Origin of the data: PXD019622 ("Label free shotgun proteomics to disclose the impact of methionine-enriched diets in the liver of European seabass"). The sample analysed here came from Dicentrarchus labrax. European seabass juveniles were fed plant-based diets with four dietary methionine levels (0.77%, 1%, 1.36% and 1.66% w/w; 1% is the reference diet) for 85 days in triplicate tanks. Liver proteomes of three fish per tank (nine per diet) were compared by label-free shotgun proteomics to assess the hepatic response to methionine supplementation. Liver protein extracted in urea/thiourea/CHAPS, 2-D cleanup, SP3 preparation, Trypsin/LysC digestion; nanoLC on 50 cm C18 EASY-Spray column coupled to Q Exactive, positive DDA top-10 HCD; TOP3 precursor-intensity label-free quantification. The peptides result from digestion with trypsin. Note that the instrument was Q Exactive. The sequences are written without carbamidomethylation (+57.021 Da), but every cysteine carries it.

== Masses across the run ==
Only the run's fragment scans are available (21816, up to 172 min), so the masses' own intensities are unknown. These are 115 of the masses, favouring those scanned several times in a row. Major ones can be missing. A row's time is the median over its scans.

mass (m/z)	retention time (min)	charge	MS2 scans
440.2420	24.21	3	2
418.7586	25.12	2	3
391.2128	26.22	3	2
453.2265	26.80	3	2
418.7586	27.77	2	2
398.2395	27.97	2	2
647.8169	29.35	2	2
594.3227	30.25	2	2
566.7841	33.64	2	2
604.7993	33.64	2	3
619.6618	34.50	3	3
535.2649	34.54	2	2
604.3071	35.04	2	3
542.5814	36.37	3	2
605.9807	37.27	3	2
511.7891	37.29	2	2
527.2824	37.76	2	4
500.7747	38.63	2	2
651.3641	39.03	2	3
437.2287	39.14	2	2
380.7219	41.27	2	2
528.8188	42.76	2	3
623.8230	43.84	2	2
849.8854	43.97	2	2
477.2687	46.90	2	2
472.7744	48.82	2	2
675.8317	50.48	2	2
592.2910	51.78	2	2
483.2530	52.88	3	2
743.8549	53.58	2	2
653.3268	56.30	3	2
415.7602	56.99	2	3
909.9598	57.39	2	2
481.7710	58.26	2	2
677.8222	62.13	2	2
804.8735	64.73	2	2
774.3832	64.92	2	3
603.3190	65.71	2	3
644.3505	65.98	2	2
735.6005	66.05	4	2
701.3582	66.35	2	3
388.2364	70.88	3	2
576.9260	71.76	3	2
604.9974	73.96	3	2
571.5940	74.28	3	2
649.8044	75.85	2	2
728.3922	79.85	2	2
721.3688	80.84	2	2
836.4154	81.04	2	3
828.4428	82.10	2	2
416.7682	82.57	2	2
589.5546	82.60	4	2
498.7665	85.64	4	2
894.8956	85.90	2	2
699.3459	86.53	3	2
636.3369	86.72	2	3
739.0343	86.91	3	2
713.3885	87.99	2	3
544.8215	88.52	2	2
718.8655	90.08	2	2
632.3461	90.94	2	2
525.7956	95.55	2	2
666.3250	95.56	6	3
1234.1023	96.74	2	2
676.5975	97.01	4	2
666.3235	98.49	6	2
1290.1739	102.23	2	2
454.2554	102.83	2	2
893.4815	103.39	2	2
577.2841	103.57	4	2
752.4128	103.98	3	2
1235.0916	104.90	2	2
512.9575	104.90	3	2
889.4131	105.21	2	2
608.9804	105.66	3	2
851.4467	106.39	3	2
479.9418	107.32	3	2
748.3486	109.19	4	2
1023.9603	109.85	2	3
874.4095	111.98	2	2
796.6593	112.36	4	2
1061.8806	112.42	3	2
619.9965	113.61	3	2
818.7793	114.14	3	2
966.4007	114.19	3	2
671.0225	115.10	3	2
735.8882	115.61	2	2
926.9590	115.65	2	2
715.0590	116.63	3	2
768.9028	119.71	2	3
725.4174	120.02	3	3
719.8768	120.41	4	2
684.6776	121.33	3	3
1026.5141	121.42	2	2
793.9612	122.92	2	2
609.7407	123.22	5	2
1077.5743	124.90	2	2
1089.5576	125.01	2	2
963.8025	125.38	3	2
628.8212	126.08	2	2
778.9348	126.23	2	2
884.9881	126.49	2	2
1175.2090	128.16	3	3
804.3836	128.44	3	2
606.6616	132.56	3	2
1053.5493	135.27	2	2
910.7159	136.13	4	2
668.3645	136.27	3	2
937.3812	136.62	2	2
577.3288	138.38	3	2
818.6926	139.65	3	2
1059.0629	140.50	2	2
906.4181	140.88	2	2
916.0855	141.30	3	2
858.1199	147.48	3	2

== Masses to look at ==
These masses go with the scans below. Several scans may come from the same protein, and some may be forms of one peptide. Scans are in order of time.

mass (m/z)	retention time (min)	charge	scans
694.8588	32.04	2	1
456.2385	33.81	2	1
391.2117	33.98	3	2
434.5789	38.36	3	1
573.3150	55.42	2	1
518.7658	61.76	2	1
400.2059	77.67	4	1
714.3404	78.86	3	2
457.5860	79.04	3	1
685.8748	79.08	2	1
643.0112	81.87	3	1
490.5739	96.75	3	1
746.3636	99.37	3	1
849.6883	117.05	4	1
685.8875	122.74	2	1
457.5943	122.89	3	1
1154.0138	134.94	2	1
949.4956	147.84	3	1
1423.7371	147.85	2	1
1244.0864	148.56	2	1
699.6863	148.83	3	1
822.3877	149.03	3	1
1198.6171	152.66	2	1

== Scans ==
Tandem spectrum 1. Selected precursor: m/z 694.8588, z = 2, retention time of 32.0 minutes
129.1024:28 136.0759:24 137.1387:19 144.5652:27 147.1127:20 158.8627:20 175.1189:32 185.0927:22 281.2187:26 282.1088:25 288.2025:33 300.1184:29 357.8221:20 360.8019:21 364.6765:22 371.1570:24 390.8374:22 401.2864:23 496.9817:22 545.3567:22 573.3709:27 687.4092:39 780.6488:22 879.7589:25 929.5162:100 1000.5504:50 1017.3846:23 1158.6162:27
Peak labels: 175.1189 -> y1, 288.2025 -> y2, 401.2864 -> y3, 573.3709 -> y5, 687.4092 -> y6, 929.5162 -> y8, 1000.5504 -> y9, 1158.6162 -> y11, 300.1184 -> b3-H2O, 371.1570 -> b4-H2O
Proposed sequence: ETSAANQNTALIR, 99%

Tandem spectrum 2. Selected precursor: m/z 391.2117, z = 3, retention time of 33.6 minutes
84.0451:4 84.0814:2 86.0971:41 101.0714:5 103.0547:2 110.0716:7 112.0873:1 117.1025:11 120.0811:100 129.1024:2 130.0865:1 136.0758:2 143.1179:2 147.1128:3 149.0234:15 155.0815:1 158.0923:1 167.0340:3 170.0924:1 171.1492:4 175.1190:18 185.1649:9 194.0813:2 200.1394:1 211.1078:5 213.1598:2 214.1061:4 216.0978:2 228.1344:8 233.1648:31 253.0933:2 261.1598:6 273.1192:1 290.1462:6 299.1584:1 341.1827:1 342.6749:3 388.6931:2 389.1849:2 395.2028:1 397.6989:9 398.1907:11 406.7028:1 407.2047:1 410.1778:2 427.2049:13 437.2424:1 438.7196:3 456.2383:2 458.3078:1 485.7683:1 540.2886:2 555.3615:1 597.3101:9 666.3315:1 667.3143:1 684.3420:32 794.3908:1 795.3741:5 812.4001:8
Peak labels: 175.1190 -> y1, 290.1462 -> y2, 427.2049 -> y3, 214.1061 -> y3 2+, 540.2886 -> y4, 597.3101 -> y5, 299.1584 -> y5 2+, 684.3420 -> y6, 342.6749 -> y6 2+, 812.4001 -> y7, 406.7028 -> y7 2+, 456.2383 -> y8 2+, 261.1598 -> b2, 158.0923 -> y1-NH3, 273.1192 -> y2-NH3, 410.1778 -> y3-NH3, 666.3315 -> y6-H2O, 667.3143 -> y6-NH3, 794.3908 -> y7-H2O, 795.3741 -> y7-NH3, 397.6989 -> y7-H2O 2+, 398.1907 -> y7-NH3 2+, 233.1648 -> a2, 185.1649 -> internal LV-CO, 200.1394 -> internal VQ-CO, 213.1598 -> internal LV, 216.0978 -> internal QS, 228.1344 -> internal VQ, 253.0933 -> internal HD, 395.2028 -> internal SGIH, 84.0451 -> imm Q-NH3, 86.0971 -> imm L/I, 101.0714 -> imm Q, 110.0716 -> imm H, 112.0873 -> imm R-NH3, 120.0811 -> imm F, 407.2047 -> y7 2+ 13C
Proposed sequence: FLVQSGIHDR, 99%

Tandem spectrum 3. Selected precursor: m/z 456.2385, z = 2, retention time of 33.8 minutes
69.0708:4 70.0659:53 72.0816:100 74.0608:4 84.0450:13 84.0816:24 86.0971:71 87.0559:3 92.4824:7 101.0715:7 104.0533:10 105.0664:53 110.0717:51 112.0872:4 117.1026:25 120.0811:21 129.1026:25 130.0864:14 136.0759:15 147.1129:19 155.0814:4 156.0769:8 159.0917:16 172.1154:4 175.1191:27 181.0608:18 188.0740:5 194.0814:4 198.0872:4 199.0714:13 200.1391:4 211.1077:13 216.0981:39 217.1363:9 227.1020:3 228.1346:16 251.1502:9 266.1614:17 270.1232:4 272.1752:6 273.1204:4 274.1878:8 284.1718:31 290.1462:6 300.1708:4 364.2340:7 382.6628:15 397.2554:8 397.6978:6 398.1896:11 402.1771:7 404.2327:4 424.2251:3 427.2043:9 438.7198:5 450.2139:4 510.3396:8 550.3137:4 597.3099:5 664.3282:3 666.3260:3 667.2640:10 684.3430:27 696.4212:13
Against scan 2, this peptide measures about 260.15 Da lighter. Shared peaks include that scan's y1, y2, y3, y5 and y6.
Peak labels: 175.1191 -> y1, 290.1462 -> y2, 427.2043 -> y3, 597.3099 -> y5, 684.3430 -> y6, 228.1346 -> b2, 273.1204 -> y2-NH3, 666.3260 -> y6-H2O, 397.6978 -> y7-H2O 2+, 398.1896 -> y7-NH3 2+, 211.1077 -> b2-NH3, 200.1391 -> a2, 72.0816 -> imm V, 84.0450 -> imm Q-NH3, 86.0971 -> imm L/I, 101.0715 -> imm Q, 110.0717 -> imm H, 112.0872 -> imm R-NH3
Proposed sequence: VQSGIHDR, 95%

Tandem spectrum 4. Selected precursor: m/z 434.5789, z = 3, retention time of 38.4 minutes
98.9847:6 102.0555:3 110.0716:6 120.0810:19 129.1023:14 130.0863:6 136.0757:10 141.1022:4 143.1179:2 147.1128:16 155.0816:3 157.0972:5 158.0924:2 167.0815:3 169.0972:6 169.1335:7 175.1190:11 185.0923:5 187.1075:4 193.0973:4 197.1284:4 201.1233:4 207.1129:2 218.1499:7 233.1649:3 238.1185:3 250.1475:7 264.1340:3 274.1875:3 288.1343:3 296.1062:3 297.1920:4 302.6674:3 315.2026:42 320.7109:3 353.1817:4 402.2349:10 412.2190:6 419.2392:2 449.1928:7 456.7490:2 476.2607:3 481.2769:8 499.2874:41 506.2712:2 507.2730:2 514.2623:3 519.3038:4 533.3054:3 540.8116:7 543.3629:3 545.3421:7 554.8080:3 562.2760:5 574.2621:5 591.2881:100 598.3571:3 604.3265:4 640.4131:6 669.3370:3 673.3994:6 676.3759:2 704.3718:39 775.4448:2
Peak labels: 147.1128 -> y1, 218.1499 -> y2, 315.2026 -> y3, 402.2349 -> y4, 499.2874 -> y5, 250.1475 -> y5 2+, 598.3571 -> y6, 419.2392 -> b3, 476.2607 -> b4, 591.2881 -> b5, 704.3718 -> b6, 129.1023 -> y1-H2O, 130.0863 -> y1-NH3, 201.1233 -> y2-NH3, 297.1920 -> y3-H2O, 481.2769 -> y5-H2O, 120.0810 -> b2-NH3 2+, 574.2621 -> b5-NH3, 676.3759 -> a6, 141.1022 -> internal PA-CO, 157.0972 -> internal PS-CO, 167.0815 -> internal PS-H2O, 169.0972 -> internal PA, 169.1335 -> internal VP-CO, 185.0923 -> internal PS, 197.1284 -> internal VP, 353.1817 -> internal PSPA, 136.0757 -> imm Y
Proposed sequence: RVYGDIVPSPAK, 99%

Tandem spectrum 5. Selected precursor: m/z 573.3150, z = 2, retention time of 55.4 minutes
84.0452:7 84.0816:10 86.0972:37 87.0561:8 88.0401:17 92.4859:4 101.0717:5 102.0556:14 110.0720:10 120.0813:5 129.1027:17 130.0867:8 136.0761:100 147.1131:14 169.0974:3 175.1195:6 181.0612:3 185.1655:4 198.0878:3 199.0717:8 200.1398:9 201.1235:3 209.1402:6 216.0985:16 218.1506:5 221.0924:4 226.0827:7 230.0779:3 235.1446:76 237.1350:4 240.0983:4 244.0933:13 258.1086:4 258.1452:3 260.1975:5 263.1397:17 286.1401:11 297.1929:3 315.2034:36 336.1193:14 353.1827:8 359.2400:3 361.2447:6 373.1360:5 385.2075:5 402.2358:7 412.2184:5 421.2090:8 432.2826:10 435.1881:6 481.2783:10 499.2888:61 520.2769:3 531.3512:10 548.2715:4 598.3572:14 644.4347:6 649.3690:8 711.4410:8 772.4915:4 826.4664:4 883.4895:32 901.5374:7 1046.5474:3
Against scan 4, this peptide measures about 156.10 Da lighter. Shared peaks include that scan's y1, y2, y3, y4, y5 and y6. Shifted by that mass: scan 4's b3 to 263.1397 (b2 here), b5 to 435.1881 (b4 here), b6 to 548.2715 (b5 here).
Peak labels: 147.1131 -> y1, 218.1506 -> y2, 315.2034 -> y3, 402.2358 -> y4, 499.2888 -> y5, 598.3572 -> y6, 711.4410 -> y7, 826.4664 -> y8, 883.4895 -> y9, 1046.5474 -> y10, 263.1397 -> b2, 435.1881 -> b4, 548.2715 -> b5, 129.1027 -> y1-H2O, 130.0867 -> y1-NH3, 200.1398 -> y2-H2O, 201.1235 -> y2-NH3, 297.1929 -> y3-H2O, 385.2075 -> y4-NH3, 481.2783 -> y5-H2O, 235.1446 -> a2, 520.2769 -> a5, 169.0974 -> internal PA, 221.0924 -> internal YG, 286.1401 -> internal GDI, 336.1193 -> internal YGD, 353.1827 -> internal PSPA, 84.0816 -> imm K-NH3, 86.0972 -> imm L/I, 88.0401 -> imm D, 136.0761 -> imm Y
Proposed sequence: VYGDIVPSPAK, 99%

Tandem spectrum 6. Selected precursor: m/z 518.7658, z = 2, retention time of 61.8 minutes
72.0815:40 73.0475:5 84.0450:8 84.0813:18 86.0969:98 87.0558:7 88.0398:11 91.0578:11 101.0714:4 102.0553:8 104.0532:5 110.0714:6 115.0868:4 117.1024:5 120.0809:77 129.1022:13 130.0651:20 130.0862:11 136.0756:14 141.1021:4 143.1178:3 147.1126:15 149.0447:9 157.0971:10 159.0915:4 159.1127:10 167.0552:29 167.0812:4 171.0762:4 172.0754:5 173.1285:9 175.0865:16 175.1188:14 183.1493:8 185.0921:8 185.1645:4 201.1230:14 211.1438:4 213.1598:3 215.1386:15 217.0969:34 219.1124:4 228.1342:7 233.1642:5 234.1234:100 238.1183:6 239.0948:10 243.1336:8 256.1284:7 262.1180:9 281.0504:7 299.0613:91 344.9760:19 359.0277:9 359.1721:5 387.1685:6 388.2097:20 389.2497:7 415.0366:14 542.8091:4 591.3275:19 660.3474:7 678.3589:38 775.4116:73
Peak labels: 175.1188 -> y1, 389.2497 -> y3, 591.3275 -> y5, 678.3589 -> y6, 775.4116 -> y7, 388.2097 -> y7 2+, 262.1180 -> b2, 359.1721 -> b3, 660.3474 -> y6-H2O, 87.0558 -> a1, 234.1234 -> a2, 157.0971 -> internal PS-CO, 167.0812 -> internal PS-H2O, 185.0921 -> internal PS, 215.1386 -> internal IT, 238.1183 -> internal PSA-H2O, 256.1284 -> internal PSA, 387.1685 -> internal PSAM, 86.0969 -> imm L/I, 104.0532 -> imm M, 120.0809 -> imm F
Proposed sequence: NFPSAMITR, 98%

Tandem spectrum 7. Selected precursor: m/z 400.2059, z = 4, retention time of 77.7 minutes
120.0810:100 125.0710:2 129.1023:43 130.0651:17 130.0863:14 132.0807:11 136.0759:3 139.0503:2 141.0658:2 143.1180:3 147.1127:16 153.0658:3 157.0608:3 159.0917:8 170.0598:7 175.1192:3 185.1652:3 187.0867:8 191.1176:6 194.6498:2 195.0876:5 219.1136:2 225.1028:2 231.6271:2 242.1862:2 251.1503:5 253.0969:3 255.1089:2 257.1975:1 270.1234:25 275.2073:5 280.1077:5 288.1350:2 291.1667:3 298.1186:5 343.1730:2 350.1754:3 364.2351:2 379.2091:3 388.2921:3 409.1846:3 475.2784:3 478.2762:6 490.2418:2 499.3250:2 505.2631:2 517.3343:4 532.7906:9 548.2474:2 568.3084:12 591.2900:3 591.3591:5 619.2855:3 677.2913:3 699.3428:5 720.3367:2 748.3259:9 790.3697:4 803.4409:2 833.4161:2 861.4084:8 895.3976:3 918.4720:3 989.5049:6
Peak labels: 147.1127 -> y1, 275.2073 -> y2, 388.2921 -> y3, 194.6498 -> y3 2+, 517.3343 -> y4, 475.2784 -> y7 2+, 532.7906 -> y8 2+, 568.3084 -> y9 2+, 379.2091 -> y9 3+, 129.1023 -> y1-H2O, 130.0863 -> y1-NH3, 257.1975 -> y2-H2O, 499.3250 -> y4-H2O, 298.1186 -> b2-H2O, 288.1350 -> a2, 191.1176 -> internal FA-CO, 219.1136 -> internal FA, 242.1862 -> internal LK, 343.1730 -> internal ADR, 490.2418 -> internal FADR, 548.2474 -> internal DRFE, 120.0810 -> imm F, 159.0917 -> imm W
Proposed sequence: EWFADRFEELKK, 99%

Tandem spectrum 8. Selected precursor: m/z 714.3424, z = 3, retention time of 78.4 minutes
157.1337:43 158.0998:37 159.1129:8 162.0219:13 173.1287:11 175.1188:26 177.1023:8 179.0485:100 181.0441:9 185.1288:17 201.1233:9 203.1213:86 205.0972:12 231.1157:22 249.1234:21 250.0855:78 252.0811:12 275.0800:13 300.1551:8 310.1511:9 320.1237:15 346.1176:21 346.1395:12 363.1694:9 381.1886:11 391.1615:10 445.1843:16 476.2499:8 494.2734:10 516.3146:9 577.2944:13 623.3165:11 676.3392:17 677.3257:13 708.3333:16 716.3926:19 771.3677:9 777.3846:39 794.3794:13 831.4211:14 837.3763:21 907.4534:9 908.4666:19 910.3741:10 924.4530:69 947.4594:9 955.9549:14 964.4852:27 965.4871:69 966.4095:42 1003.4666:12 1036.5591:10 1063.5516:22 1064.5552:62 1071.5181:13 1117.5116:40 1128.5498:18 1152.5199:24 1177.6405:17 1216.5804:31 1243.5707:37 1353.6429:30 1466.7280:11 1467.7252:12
Peak labels: 175.1188 -> y1, 516.3146 -> y4, 716.3926 -> y6, 831.4211 -> y7, 1003.4666 -> y9, 1117.5116 -> y10, 1216.5804 -> y11, 1353.6429 -> y12, 677.3257 -> y12 2+, 1466.7280 -> y13, 955.9549 -> y17 2+, 231.1157 -> b2, 203.1213 -> a2, 708.3333 -> precursor-H2O 3+, 346.1176 -> internal NCA, 445.1843 -> internal VNCA, 1467.7252 -> y13 13C
Proposed sequence: MVNCAVIHVNGDDAEEVLR, 99%

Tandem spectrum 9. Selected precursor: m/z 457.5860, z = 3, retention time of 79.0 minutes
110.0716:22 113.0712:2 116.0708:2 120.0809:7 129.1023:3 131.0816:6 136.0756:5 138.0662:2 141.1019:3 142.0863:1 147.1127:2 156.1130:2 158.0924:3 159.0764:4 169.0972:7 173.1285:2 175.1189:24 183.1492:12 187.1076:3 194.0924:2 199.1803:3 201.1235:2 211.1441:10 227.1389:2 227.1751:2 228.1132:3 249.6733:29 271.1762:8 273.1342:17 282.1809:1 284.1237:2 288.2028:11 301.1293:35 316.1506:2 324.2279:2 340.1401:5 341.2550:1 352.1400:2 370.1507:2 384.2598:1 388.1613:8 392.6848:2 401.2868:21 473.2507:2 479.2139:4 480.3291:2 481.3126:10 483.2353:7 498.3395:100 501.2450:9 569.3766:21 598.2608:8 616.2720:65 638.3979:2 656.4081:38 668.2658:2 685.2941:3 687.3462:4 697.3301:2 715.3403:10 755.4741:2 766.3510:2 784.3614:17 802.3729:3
Peak labels: 175.1189 -> y1, 288.2028 -> y2, 401.2868 -> y3, 498.3395 -> y4, 249.6733 -> y4 2+, 569.3766 -> y5, 656.4081 -> y6, 755.4741 -> y7, 301.1293 -> b2, 388.1613 -> b3, 501.2450 -> b4, 616.2720 -> b5, 715.3403 -> b6, 802.3729 -> b7, 158.0924 -> y1-NH3, 271.1762 -> y2-NH3, 384.2598 -> y3-NH3, 480.3291 -> y4-H2O, 481.3126 -> y4-NH3, 638.3979 -> y6-H2O, 370.1507 -> b3-H2O, 483.2353 -> b4-H2O, 598.2608 -> b5-H2O, 697.3301 -> b6-H2O, 784.3614 -> b7-H2O, 392.6848 -> b7-H2O 2+, 273.1342 -> a2, 473.2507 -> a4, 687.3462 -> a6, 131.0816 -> internal SA-CO, 141.1019 -> internal AP-CO, 159.0764 -> internal SA, 169.0972 -> internal AP, 173.1285 -> internal SL-CO, 183.1492 -> internal PL-CO, 187.1076 -> internal VS, 199.1803 -> internal LL-CO, 201.1235 -> internal SL, 211.1441 -> internal PL, 227.1751 -> internal LL, 282.1809 -> internal APL, 316.1506 -> internal SLD, 324.2279 -> internal PLL, 479.2139 -> internal YSLD, 110.0716 -> imm H, 136.0756 -> imm Y
Proposed sequence: HYSLDVSAPLLR, 99%

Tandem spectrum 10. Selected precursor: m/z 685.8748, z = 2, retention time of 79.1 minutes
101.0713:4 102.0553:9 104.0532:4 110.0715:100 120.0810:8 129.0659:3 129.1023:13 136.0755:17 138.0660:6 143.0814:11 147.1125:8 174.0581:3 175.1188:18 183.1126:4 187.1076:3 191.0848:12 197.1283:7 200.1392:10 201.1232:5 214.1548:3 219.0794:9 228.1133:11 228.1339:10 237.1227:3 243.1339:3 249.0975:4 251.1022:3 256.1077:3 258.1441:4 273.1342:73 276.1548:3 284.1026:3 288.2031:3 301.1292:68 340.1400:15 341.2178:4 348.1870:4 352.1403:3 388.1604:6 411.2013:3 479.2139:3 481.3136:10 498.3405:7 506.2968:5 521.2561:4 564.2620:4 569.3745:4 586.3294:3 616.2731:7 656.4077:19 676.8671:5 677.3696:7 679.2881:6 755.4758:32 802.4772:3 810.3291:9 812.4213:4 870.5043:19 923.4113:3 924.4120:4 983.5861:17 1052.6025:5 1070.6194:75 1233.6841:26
The same neutral mass as scan 9, at another charge and at about the same time. Recurring here: that scan's b3, b5, y1, y2, y4, y5, y6 and y7.
Peak labels: 175.1188 -> y1, 288.2031 -> y2, 498.3405 -> y4, 569.3745 -> y5, 656.4077 -> y6, 755.4758 -> y7, 870.5043 -> y8, 983.5861 -> y9, 1070.6194 -> y10, 1233.6841 -> y11, 301.1292 -> b2, 388.1604 -> b3, 616.2731 -> b5, 481.3136 -> y4-NH3, 1052.6025 -> y10-H2O, 273.1342 -> a2, 676.8671 -> precursor-H2O 2+, 183.1126 -> internal SL-H2O, 187.1076 -> internal VS, 201.1232 -> internal SL, 251.1022 -> internal YS, 258.1441 -> internal VSA, 479.2139 -> internal YSLD, 110.0715 -> imm H, 136.0755 -> imm Y, 677.3696 -> precursor-H2O 2+ 13C
Proposed sequence: HYSLDVSAPLLR, 99%
Apparently also in the isolation window: SMINLMDTDGSGK (2+, m/z 684.81): 147.1125 -> y1, 219.0794 -> b2, 348.1870 -> y4, 564.2620 -> y6, 679.2881 -> y7, 810.3291 -> y8, 923.4113 -> y9

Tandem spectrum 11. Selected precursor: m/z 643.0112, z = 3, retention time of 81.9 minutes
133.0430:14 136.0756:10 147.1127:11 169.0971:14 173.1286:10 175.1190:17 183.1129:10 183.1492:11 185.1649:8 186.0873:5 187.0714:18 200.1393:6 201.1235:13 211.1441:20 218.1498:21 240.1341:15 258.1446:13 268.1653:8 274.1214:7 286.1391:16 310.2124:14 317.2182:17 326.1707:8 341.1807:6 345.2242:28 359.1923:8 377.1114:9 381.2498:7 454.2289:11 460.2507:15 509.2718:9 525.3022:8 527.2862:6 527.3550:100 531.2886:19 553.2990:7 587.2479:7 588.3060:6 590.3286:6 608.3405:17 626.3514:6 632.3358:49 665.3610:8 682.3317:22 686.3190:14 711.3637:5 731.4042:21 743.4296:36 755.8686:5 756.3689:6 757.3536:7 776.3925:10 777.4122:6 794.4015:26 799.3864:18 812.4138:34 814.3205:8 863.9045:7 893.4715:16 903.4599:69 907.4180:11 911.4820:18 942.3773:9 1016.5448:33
Peak labels: 147.1127 -> y1, 218.1498 -> y2, 317.2182 -> y3, 527.3550 -> y5, 743.4296 -> y7, 903.4599 -> y8, 1016.5448 -> y9, 258.1446 -> b2, 359.1923 -> b3, 527.2862 -> b5, 626.3514 -> b6, 812.4138 -> b8, 911.4820 -> b9, 200.1393 -> y2-H2O, 201.1235 -> y2-NH3, 240.1341 -> b2-H2O, 341.1807 -> b3-H2O, 509.2718 -> b5-H2O, 608.3405 -> b6-H2O, 665.3610 -> b7-H2O, 794.4015 -> b8-H2O, 893.4715 -> b9-H2O, 169.0971 -> internal PA, 183.1492 -> internal PL-CO, 187.0714 -> internal GE, 211.1441 -> internal PL, 268.1653 -> internal PAV, 274.1214 -> internal LC, 286.1391 -> internal VGE, 310.2124 -> internal PLV, 326.1707 -> internal DPL, 377.1114 -> internal CTD, 381.2498 -> internal PLVA, 454.2289 -> internal PAVGE, 553.2990 -> internal PAVGEV, 133.0430 -> imm C(cam)
Proposed sequence: EKTPAVGEVLCTDPLVAK, 99%

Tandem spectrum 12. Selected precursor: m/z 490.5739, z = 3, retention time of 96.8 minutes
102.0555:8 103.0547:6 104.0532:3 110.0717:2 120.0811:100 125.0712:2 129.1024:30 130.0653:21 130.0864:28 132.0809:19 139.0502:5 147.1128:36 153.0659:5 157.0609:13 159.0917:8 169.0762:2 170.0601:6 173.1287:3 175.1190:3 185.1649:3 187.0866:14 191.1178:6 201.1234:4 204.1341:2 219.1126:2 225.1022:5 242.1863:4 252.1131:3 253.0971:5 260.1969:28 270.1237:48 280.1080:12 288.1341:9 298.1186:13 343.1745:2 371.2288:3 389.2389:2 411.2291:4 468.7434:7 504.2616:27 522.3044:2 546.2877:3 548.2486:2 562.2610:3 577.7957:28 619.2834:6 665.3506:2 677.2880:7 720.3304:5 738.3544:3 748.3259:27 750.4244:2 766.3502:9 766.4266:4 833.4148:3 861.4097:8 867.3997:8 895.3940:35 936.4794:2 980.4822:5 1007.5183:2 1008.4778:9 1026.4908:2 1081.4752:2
Against scan 7, the neutral mass is about 128.09 Da lighter. Recurring here: that scan's y1. Moved by the same mass, divided by the ion's charge: scan 7's y3 to 260.1969 (y2 here), y4 to 389.2389 (y3 here), y7 2+ to 411.2291 (y6 2+ here), y8 2+ to 468.7434 (y7 2+ here), y9 2+ to 504.2616 (y8 2+ here).
Peak labels: 147.1128 -> y1, 260.1969 -> y2, 389.2389 -> y3, 665.3506 -> y5, 411.2291 -> y6 2+, 936.4794 -> y7, 468.7434 -> y7 2+, 1007.5183 -> y8, 504.2616 -> y8 2+, 577.7957 -> y9 2+, 1081.4752 -> b8, 129.1024 -> y1-H2O, 130.0864 -> y1-NH3, 242.1863 -> y2-H2O, 371.2288 -> y3-H2O, 298.1186 -> b2-H2O, 102.0555 -> a1, 288.1341 -> a2, 191.1178 -> internal FA-CO, 219.1126 -> internal FA, 343.1745 -> internal ADR, 548.2486 -> internal DRFE, 562.2610 -> internal RFEE, 120.0811 -> imm F, 159.0917 -> imm W
Proposed sequence: EWFADRFEELK, 99%

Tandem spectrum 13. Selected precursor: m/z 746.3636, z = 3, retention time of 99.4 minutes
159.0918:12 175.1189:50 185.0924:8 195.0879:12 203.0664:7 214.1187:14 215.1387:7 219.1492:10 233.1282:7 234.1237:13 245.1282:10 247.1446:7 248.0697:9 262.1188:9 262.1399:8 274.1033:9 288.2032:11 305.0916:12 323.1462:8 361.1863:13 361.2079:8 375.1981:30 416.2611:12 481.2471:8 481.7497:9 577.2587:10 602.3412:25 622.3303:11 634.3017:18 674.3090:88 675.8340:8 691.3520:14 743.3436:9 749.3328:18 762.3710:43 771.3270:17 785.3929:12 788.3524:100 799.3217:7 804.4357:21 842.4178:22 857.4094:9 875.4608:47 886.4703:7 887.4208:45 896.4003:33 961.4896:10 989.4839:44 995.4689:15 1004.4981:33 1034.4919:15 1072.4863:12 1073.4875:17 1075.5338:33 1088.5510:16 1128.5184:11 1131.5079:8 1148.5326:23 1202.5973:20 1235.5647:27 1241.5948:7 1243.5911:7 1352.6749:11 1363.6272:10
Peak labels: 175.1189 -> y1, 375.1981 -> y3, 577.2587 -> y5, 674.3090 -> y6, 788.3524 -> y7, 887.4208 -> y8, 1034.4919 -> y9, 1148.5326 -> y10, 622.3303 -> b7, 785.3929 -> b8, 842.4178 -> b9, 989.4839 -> b10, 1088.5510 -> b11, 1202.5973 -> b12, 771.3270 -> y7-NH3, 1131.5079 -> y10-NH3, 961.4896 -> a10, 185.0924 -> internal PS, 195.0879 -> internal GH, 203.0664 -> internal SD, 214.1187 -> internal VN, 219.1492 -> internal FV-CO, 234.1237 -> internal NF-CO, 247.1446 -> internal FV, 262.1188 -> internal NF, 274.1033 -> internal SDA, 361.1863 -> internal FVN
Proposed sequence: VAGHSLGYGFVNFVNPSDAER via the M+1 peak, 90%

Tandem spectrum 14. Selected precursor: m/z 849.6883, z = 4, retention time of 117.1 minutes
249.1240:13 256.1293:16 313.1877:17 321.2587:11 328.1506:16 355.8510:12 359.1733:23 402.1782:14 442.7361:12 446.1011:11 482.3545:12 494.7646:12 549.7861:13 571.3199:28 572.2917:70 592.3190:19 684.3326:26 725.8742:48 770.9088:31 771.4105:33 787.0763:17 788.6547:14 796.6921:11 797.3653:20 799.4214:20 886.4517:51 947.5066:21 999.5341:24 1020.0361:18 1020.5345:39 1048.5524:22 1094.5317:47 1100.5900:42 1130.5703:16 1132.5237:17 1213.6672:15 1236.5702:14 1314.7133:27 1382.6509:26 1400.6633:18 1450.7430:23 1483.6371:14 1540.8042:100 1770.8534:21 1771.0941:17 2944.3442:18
Peak labels: 572.2917 -> y4, 799.4214 -> y6, 886.4517 -> y7, 999.5341 -> y8, 1100.5900 -> y9, 1213.6672 -> y10, 1314.7133 -> y11, 1540.8042 -> y13, 770.9088 -> y13 2+, 1048.5524 -> y19 2+, 359.1733 -> b3, 1400.6633 -> b13, 1382.6509 -> b13-H2O, 249.1240 -> internal FT, 328.1506 -> internal PET, 402.1782 -> internal CLQ, 771.4105 -> y13 2+ 13C
Proposed sequence: VVCLQVHGDGSFTGQGIVPETLTLSNLPHYR via the M+1 peak, 90%

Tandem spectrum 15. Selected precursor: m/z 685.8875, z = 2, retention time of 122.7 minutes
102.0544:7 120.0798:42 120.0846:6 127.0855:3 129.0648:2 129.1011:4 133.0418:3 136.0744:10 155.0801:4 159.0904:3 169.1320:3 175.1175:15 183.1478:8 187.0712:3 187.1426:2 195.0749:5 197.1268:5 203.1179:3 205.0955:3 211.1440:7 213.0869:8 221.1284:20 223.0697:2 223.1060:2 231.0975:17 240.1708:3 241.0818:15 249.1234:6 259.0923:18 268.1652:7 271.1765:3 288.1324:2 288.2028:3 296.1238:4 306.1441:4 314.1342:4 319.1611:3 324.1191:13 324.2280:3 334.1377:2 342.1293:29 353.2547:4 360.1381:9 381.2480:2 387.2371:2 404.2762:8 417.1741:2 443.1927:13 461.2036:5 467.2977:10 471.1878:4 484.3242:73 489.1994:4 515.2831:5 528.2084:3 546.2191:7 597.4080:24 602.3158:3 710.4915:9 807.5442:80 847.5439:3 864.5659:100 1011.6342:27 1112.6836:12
Peak labels: 175.1175 -> y1, 288.2028 -> y2, 484.3242 -> y4, 597.4080 -> y5, 710.4915 -> y6, 807.5442 -> y7, 404.2762 -> y7 2+, 864.5659 -> y8, 1011.6342 -> y9, 1112.6836 -> y10, 259.0923 -> b2, 360.1381 -> b3, 271.1765 -> y2-NH3, 467.2977 -> y4-NH3, 847.5439 -> y8-NH3, 241.0818 -> b2-H2O, 342.1293 -> b3-H2O, 489.1994 -> b4-H2O, 546.2191 -> b5-H2O, 102.0544 -> a1, 231.0975 -> a2, 127.0855 -> internal GP-CO, 155.0801 -> internal GP, 169.1320 -> internal PV-CO, 183.1478 -> internal PL-CO, 197.1268 -> internal PV, 205.0955 -> internal FG, 211.1440 -> internal PL, 221.1284 -> internal TF-CO, 249.1234 -> internal TF, 268.1652 -> internal GPL, 288.1324 -> internal TFG-H2O, 306.1441 -> internal TFG, 324.2280 -> internal PLL, 381.2480 -> internal GPLL, 120.0798 -> imm F
Proposed sequence: EETFGPLLPVIR, 99%

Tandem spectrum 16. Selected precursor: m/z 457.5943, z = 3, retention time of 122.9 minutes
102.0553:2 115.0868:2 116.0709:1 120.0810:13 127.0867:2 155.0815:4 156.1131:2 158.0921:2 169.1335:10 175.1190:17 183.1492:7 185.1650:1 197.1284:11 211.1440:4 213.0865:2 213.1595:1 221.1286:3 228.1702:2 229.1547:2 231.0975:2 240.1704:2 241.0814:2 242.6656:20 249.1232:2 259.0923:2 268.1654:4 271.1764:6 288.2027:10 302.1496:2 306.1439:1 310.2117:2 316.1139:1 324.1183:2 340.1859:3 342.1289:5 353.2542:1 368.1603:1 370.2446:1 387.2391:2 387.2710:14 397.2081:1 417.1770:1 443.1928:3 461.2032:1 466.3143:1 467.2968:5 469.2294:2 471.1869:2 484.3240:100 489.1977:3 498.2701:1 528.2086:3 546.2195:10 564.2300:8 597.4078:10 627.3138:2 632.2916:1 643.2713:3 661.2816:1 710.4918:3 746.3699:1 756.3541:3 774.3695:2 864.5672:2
The same neutral mass as scan 15, at another charge and at about the same time. The peaks in common include scan 15's b2, y1, y2, y4, y5, y6 and y8.
Peak labels: 175.1190 -> y1, 288.2027 -> y2, 387.2710 -> y3, 484.3240 -> y4, 242.6656 -> y4 2+, 597.4078 -> y5, 710.4918 -> y6, 864.5672 -> y8, 259.0923 -> b2, 564.2300 -> b5, 661.2816 -> b6, 774.3695 -> b7, 158.0921 -> y1-NH3, 271.1764 -> y2-NH3, 370.2446 -> y3-NH3, 466.3143 -> y4-H2O, 467.2968 -> y4-NH3, 241.0814 -> b2-H2O, 342.1289 -> b3-H2O, 489.1977 -> b4-H2O, 546.2195 -> b5-H2O, 643.2713 -> b6-H2O, 756.3541 -> b7-H2O, 102.0553 -> a1, 231.0975 -> a2, 746.3699 -> a7, 127.0867 -> internal GP-CO, 155.0815 -> internal GP, 169.1335 -> internal PV-CO, 183.1492 -> internal PL-CO, 185.1650 -> internal VI-CO, 197.1284 -> internal PV, 211.1440 -> internal PL, 213.1595 -> internal VI, 221.1286 -> internal TF-CO, 249.1232 -> internal TF, 268.1654 -> internal GPL, 302.1496 -> internal FGP, 306.1439 -> internal TFG, 310.2117 -> internal LPV, 120.0810 -> imm F
Proposed sequence: EETFGPLLPVIR, 99%

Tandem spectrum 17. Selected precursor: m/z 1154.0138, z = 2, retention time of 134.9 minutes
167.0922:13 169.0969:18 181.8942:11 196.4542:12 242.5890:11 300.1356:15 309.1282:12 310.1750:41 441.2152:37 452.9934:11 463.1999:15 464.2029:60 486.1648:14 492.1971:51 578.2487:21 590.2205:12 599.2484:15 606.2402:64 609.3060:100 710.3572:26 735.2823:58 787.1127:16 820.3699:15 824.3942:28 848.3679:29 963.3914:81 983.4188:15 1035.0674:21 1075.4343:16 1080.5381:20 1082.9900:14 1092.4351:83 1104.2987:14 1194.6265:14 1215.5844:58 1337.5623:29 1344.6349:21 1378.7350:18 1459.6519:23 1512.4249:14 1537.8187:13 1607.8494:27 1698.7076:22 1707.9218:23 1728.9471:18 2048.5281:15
Peak labels: 310.1750 -> y2, 441.2152 -> y3, 609.3060 -> y5, 824.3942 -> y7, 1215.5844 -> y10, 1344.6349 -> y11, 1459.6519 -> y12, 492.1971 -> b4, 606.2402 -> b5, 735.2823 -> b6, 848.3679 -> b7, 963.3914 -> b8, 1092.4351 -> b9, 1698.7076 -> b14, 464.2029 -> a4, 578.2487 -> a5, 820.3699 -> a7, 169.0969 -> internal PA, 300.1356 -> internal PAM, 309.1282 -> internal GHN, 463.1999 -> internal PAMY
Proposed sequence: [-17.0265]-QWGHNELDEPFFTNPAMYK, 99%

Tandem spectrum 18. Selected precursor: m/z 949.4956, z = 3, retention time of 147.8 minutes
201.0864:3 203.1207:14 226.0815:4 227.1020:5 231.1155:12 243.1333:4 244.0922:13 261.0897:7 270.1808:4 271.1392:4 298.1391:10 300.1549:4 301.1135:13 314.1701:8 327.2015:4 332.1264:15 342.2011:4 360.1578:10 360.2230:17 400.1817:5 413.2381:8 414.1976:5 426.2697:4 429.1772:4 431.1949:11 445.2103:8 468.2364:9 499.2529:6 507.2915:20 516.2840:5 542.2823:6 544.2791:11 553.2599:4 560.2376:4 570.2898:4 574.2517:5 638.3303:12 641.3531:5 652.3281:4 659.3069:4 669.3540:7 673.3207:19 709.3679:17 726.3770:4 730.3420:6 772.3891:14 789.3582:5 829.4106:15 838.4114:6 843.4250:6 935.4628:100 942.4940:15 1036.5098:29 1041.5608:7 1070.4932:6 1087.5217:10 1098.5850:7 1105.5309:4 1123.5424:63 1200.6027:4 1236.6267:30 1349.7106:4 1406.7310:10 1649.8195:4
Peak labels: 360.2230 -> y4, 507.2915 -> y5, 638.3303 -> y6, 709.3679 -> y7, 838.4114 -> y8, 935.4628 -> y9, 468.2364 -> y9 2+, 1036.5098 -> y10, 1123.5424 -> y11, 1236.6267 -> y12, 1349.7106 -> y13, 1406.7310 -> y14, 1649.8195 -> y16, 231.1155 -> b2, 360.1578 -> b3, 431.1949 -> b4, 544.2791 -> b5, 673.3207 -> b6, 772.3891 -> b7, 829.4106 -> b8, 942.4940 -> b9, 1041.5608 -> b10, 1098.5850 -> b11, 1105.5309 -> y11-H2O, 203.1207 -> a2, 516.2840 -> a5, 201.0864 -> internal EA, 226.0815 -> internal NE-H2O, 227.1020 -> internal PE, 243.1333 -> internal LE, 244.0922 -> internal NE, 261.0897 -> internal ME, 270.1808 -> internal VGI, 271.1392 -> internal GVN, 298.1391 -> internal PEA, 300.1549 -> internal EGL, 301.1135 -> internal NEG, 314.1701 -> internal EAL, 327.2015 -> internal GIVG, 332.1264 -> internal MEA, 342.2011 -> internal LEV, 400.1817 -> internal GVNE, 413.2381 -> internal ALEV, 414.1976 -> internal NEGL, 429.1772 -> internal PEAM, 445.2103 -> internal MEAL
Proposed sequence: VMEALEVGIVGVNEGLLSTPEAMFGGVK, 99%

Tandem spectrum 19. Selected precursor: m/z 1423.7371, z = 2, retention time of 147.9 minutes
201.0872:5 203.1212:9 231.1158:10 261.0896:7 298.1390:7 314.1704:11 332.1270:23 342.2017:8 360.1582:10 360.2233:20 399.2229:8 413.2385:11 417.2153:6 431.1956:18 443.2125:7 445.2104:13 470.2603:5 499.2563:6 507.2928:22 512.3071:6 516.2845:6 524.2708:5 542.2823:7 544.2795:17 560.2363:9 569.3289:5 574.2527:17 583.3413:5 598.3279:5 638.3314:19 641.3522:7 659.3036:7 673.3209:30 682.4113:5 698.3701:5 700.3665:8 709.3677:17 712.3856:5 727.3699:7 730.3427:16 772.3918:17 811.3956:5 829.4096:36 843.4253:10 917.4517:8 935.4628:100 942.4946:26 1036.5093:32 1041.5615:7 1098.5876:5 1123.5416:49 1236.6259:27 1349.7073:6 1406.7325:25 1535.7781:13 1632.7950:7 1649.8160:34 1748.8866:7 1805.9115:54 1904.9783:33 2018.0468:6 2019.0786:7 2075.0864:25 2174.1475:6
The same neutral mass as scan 18, at another charge and at about the same time. Shared peaks include scan 18's y7, y9, y10, y11, y12, y13, y14 and y16.
Peak labels: 360.2233 -> y4, 507.2928 -> y5, 638.3314 -> y6, 709.3677 -> y7, 935.4628 -> y9, 1036.5093 -> y10, 1123.5416 -> y11, 1236.6259 -> y12, 1349.7073 -> y13, 1406.7325 -> y14, 1535.7781 -> y15, 1649.8160 -> y16, 1748.8866 -> y17, 1805.9115 -> y18, 1904.9783 -> y19, 2018.0468 -> y20, 2075.0864 -> y21, 2174.1475 -> y22, 231.1158 -> b2, 360.1582 -> b3, 431.1956 -> b4, 544.2795 -> b5, 673.3209 -> b6, 772.3918 -> b7, 829.4096 -> b8, 942.4946 -> b9, 1041.5615 -> b10, 1098.5876 -> b11, 917.4517 -> y9-H2O, 1632.7950 -> y16-NH3, 811.3956 -> b8-H2O, 203.1212 -> a2, 516.2845 -> a5, 201.0872 -> internal EA, 261.0896 -> internal ME, 298.1390 -> internal PEA, 314.1704 -> internal EAL, 332.1270 -> internal MEA, 342.2017 -> internal LEV, 399.2229 -> internal LEVG, 413.2385 -> internal ALEV, 443.2125 -> internal EALE, 445.2104 -> internal MEAL
Proposed sequence: VMEALEVGIVGVNEGLLSTPEAMFGGVK, 99%

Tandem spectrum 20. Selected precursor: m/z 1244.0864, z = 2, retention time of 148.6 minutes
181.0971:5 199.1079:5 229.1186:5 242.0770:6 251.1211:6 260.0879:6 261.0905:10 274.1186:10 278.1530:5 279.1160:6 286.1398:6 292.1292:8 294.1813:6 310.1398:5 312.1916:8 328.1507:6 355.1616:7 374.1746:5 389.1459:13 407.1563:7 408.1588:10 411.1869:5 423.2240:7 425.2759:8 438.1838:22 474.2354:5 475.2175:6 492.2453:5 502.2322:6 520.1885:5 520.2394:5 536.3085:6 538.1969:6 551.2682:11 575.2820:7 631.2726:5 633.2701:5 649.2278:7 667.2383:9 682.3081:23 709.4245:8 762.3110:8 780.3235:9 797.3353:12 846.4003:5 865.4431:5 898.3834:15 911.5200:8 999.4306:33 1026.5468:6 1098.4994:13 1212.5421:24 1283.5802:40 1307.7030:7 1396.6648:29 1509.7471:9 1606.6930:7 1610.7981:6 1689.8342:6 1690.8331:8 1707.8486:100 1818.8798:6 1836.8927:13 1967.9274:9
Peak labels: 278.1530 -> y2, 438.1838 -> y3, 551.2682 -> y4, 682.3081 -> y5, 797.3353 -> y6, 898.3834 -> y7, 999.4306 -> y8, 1098.4994 -> y9, 1212.5421 -> y10, 1283.5802 -> y11, 1396.6648 -> y12, 1509.7471 -> y13, 1610.7981 -> y14, 1707.8486 -> y15, 1836.8927 -> y16, 1967.9274 -> y17, 229.1186 -> b2, 286.1398 -> b3, 520.2394 -> b5, 780.3235 -> b7, 1690.8331 -> b16, 1689.8342 -> y15-H2O, 1818.8798 -> y16-H2O, 355.1616 -> b4-H2O, 502.2322 -> b5-H2O, 633.2701 -> b6-H2O, 762.3110 -> b7-H2O, 492.2453 -> a5, 181.0971 -> internal PT-H2O, 199.1079 -> internal PT, 242.0770 -> internal DGS-H2O, 251.1211 -> internal FM-CO, 260.0879 -> internal DGS, 261.0905 -> internal ME, 274.1186 -> internal GSF-H2O, 279.1160 -> internal FM, 292.1292 -> internal GSF, 294.1813 -> internal PTL-H2O, 310.1398 -> internal EPT-H2O, 312.1916 -> internal PTL, 328.1507 -> internal EPT, 407.1563 -> internal DGSF, 408.1588 -> internal FME, 425.2759 -> internal PTLL, 520.1885 -> internal DMLC
Proposed sequence: LDGSFMEPTLLANVTTDMLCMK, 99%

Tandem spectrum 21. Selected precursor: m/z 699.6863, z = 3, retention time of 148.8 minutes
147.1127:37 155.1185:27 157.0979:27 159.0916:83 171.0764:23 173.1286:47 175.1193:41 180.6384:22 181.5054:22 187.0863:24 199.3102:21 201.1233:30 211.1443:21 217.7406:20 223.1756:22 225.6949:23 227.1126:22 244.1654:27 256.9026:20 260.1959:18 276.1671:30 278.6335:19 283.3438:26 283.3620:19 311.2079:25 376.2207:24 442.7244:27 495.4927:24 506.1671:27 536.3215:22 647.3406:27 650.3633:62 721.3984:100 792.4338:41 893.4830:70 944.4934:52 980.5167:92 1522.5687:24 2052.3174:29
Peak labels: 175.1193 -> y1, 276.1671 -> y2, 536.3215 -> y4, 650.3633 -> y5, 721.3984 -> y6, 792.4338 -> y7, 893.4830 -> y8, 980.5167 -> y9, 157.0979 -> b2, 173.1286 -> internal SI-CO, 201.1233 -> internal SI, 159.0916 -> imm W
Proposed sequence: VGSITDGMGWLSTAANFLTR, 90%

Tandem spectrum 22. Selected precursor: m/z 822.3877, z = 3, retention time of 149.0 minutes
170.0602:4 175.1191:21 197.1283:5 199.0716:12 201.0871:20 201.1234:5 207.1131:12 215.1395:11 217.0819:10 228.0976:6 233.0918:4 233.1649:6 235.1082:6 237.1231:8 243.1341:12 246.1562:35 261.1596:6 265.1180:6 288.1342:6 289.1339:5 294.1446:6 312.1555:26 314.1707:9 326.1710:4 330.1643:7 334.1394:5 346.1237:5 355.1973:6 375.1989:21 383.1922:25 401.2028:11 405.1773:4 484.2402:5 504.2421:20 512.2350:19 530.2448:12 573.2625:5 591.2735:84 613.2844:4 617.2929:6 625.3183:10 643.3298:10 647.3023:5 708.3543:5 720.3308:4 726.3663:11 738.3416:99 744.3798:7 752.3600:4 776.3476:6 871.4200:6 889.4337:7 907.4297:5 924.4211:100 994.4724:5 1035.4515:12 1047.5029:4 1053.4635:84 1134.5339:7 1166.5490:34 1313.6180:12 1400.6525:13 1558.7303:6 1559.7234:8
Peak labels: 175.1191 -> y1, 246.1562 -> y2, 375.1989 -> y3, 504.2421 -> y4, 591.2735 -> y5, 738.3416 -> y6, 924.4211 -> y7, 1053.4635 -> y8, 1166.5490 -> y9, 1313.6180 -> y10, 1400.6525 -> y11, 1558.7303 -> y13, 217.0819 -> b2, 330.1643 -> b3, 401.2028 -> b4, 530.2448 -> b5, 643.3298 -> b6, 744.3798 -> b7, 994.4724 -> b9, 573.2625 -> y5-H2O, 720.3308 -> y6-H2O, 1035.4515 -> y8-H2O, 199.0716 -> b2-H2O, 312.1555 -> b3-H2O, 383.1922 -> b4-H2O, 512.2350 -> b5-H2O, 625.3183 -> b6-H2O, 726.3663 -> b7-H2O, 889.4337 -> b8-H2O, 1047.5029 -> b10-H2O, 1134.5339 -> b11-H2O, 197.1283 -> internal IT-H2O, 201.0871 -> internal AE, 201.1234 -> internal SL, 207.1131 -> internal SF-CO, 215.1395 -> internal IT, 233.1649 -> internal FL-CO, 235.1082 -> internal SF, 237.1231 -> internal TY-CO, 243.1341 -> internal EI, 261.1596 -> internal FL, 265.1180 -> internal TY, 314.1707 -> internal LAE, 346.1237 -> internal SEE, 1559.7234 -> y13 13C
Proposed sequence: ESLAEITYSASFLEWFSEEAR, 99%

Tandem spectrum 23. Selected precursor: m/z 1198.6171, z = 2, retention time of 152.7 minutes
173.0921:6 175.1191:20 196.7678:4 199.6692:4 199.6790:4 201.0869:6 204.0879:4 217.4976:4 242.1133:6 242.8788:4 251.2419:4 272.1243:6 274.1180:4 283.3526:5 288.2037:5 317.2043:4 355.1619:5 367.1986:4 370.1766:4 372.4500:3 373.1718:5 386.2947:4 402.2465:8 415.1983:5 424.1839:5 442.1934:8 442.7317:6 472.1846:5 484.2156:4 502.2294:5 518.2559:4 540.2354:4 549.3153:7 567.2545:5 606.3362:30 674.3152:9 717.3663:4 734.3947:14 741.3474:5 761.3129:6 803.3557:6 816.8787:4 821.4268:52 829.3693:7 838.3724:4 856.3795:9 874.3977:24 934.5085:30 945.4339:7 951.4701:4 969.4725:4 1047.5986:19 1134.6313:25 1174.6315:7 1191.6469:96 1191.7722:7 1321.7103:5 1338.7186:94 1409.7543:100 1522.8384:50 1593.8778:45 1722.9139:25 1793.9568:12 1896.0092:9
Peak labels: 175.1191 -> y1, 288.2037 -> y2, 402.2465 -> y3, 549.3153 -> y4, 606.3362 -> y5, 734.3947 -> y6, 821.4268 -> y7, 934.5085 -> y8, 1047.5986 -> y9, 1134.6313 -> y10, 1191.6469 -> y11, 1338.7186 -> y12, 1409.7543 -> y13, 1522.8384 -> y14, 1593.8778 -> y15, 1722.9139 -> y16, 1793.9568 -> y17, 415.1983 -> b3, 502.2294 -> b4, 674.3152 -> b6, 803.3557 -> b7, 874.3977 -> b8, 717.3663 -> y6-NH3, 1174.6315 -> y11-NH3, 484.2156 -> b4-H2O, 856.3795 -> b8-H2O, 969.4725 -> b9-H2O, 173.0921 -> internal TA, 201.0869 -> internal AE, 272.1243 -> internal AEA, 274.1180 -> internal WS, 373.1718 -> internal TAEA
Proposed sequence: LDWSTAEALAFGSLLSQGFNIR, 99%

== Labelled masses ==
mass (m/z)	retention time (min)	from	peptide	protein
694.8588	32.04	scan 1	ETSAANQNTALIR	2-oxoadipate dehydrogenase complex component E1 (A0A8C4IHJ2)
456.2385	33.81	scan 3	VQSGIHDR	Succinate-semialdehyde dehydrogenase (A0A8P4G5P1)
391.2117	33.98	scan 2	FLVQSGIHDR	Succinate-semialdehyde dehydrogenase (A0A8P4G5P1)
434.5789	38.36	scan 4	RVYGDIVPSPAK	Succinate-semialdehyde dehydrogenase (A0A8P4G5P1)
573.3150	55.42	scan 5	VYGDIVPSPAK	Succinate-semialdehyde dehydrogenase (A0A8P4G5P1)
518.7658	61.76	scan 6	NFPSAMITR	Succinate-semialdehyde dehydrogenase (A0A8P4G5P1)
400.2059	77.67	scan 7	EWFADRFEELKK	2-oxoadipate dehydrogenase complex component E1 (A0A8C4IHJ2)
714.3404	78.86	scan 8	MVNCAVIHVNGDDAEEVLR	2-oxoadipate dehydrogenase complex component E1 (A0A8C4IHJ2)
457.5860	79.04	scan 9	HYSLDVSAPLLR	Succinate-semialdehyde dehydrogenase (A0A8P4G5P1)
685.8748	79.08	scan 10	HYSLDVSAPLLR	Succinate-semialdehyde dehydrogenase (A0A8P4G5P1)
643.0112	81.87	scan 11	EKTPAVGEVLCTDPLVAK	Succinate-semialdehyde dehydrogenase (A0A8P4G5P1)
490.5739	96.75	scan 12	EWFADRFEELK	2-oxoadipate dehydrogenase complex component E1 (A0A8C4IHJ2)
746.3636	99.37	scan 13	VAGHSLGYGFVNFVNPSDAER via the M+1 peak	-
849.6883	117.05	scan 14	VVCLQVHGDGSFTGQGIVPETLTLSNLPHYR via the M+1 peak	2-oxoadipate dehydrogenase complex component E1 (A0A8C4IHJ2)
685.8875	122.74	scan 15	EETFGPLLPVIR	Succinate-semialdehyde dehydrogenase (A0A8P4G5P1)
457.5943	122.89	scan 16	EETFGPLLPVIR	Succinate-semialdehyde dehydrogenase (A0A8P4G5P1)
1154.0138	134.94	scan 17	[-17.0265]-QWGHNELDEPFFTNPAMYK	2-oxoadipate dehydrogenase complex component E1 (A0A8C4IHJ2)
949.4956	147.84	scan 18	VMEALEVGIVGVNEGLLSTPEAMFGGVK	Succinate-semialdehyde dehydrogenase (A0A8P4G5P1)
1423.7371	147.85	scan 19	VMEALEVGIVGVNEGLLSTPEAMFGGVK	Succinate-semialdehyde dehydrogenase (A0A8P4G5P1)
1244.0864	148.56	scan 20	LDGSFMEPTLLANVTTDMLCMK	Succinate-semialdehyde dehydrogenase (A0A8P4G5P1)
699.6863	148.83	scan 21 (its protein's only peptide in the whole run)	VGSITDGMGWLSTAANFLTR	ARMC1 (rests on one peptide)
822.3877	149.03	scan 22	ESLAEITYSASFLEWFSEEAR	Succinate-semialdehyde dehydrogenase (A0A8P4G5P1)
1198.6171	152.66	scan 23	LDWSTAEALAFGSLLSQGFNIR	2-oxoadipate dehydrogenase complex component E1 (A0A8C4IHJ2)

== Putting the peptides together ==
- Scans 1, 7, 8, 12, 14, 17 and 23: 7 peptides of 2-oxoadipate dehydrogenase complex component E1 (A0A8C4IHJ2). These scans cover residues 151-162, 332-362, 396-414, 439-457, 576-597 and 828-840 of its 925 residues.
- Scans 2, 3, 4, 5, 6, 9, 10, 11, 15, 16, 18, 19, 20 and 22: 11 peptides of Succinate-semialdehyde dehydrogenase (A0A8P4G5P1). These scans cover residues 41-52, 144-176, 197-205, 254-271, 338-347, 405-438 and 471-498 of its 527 residues.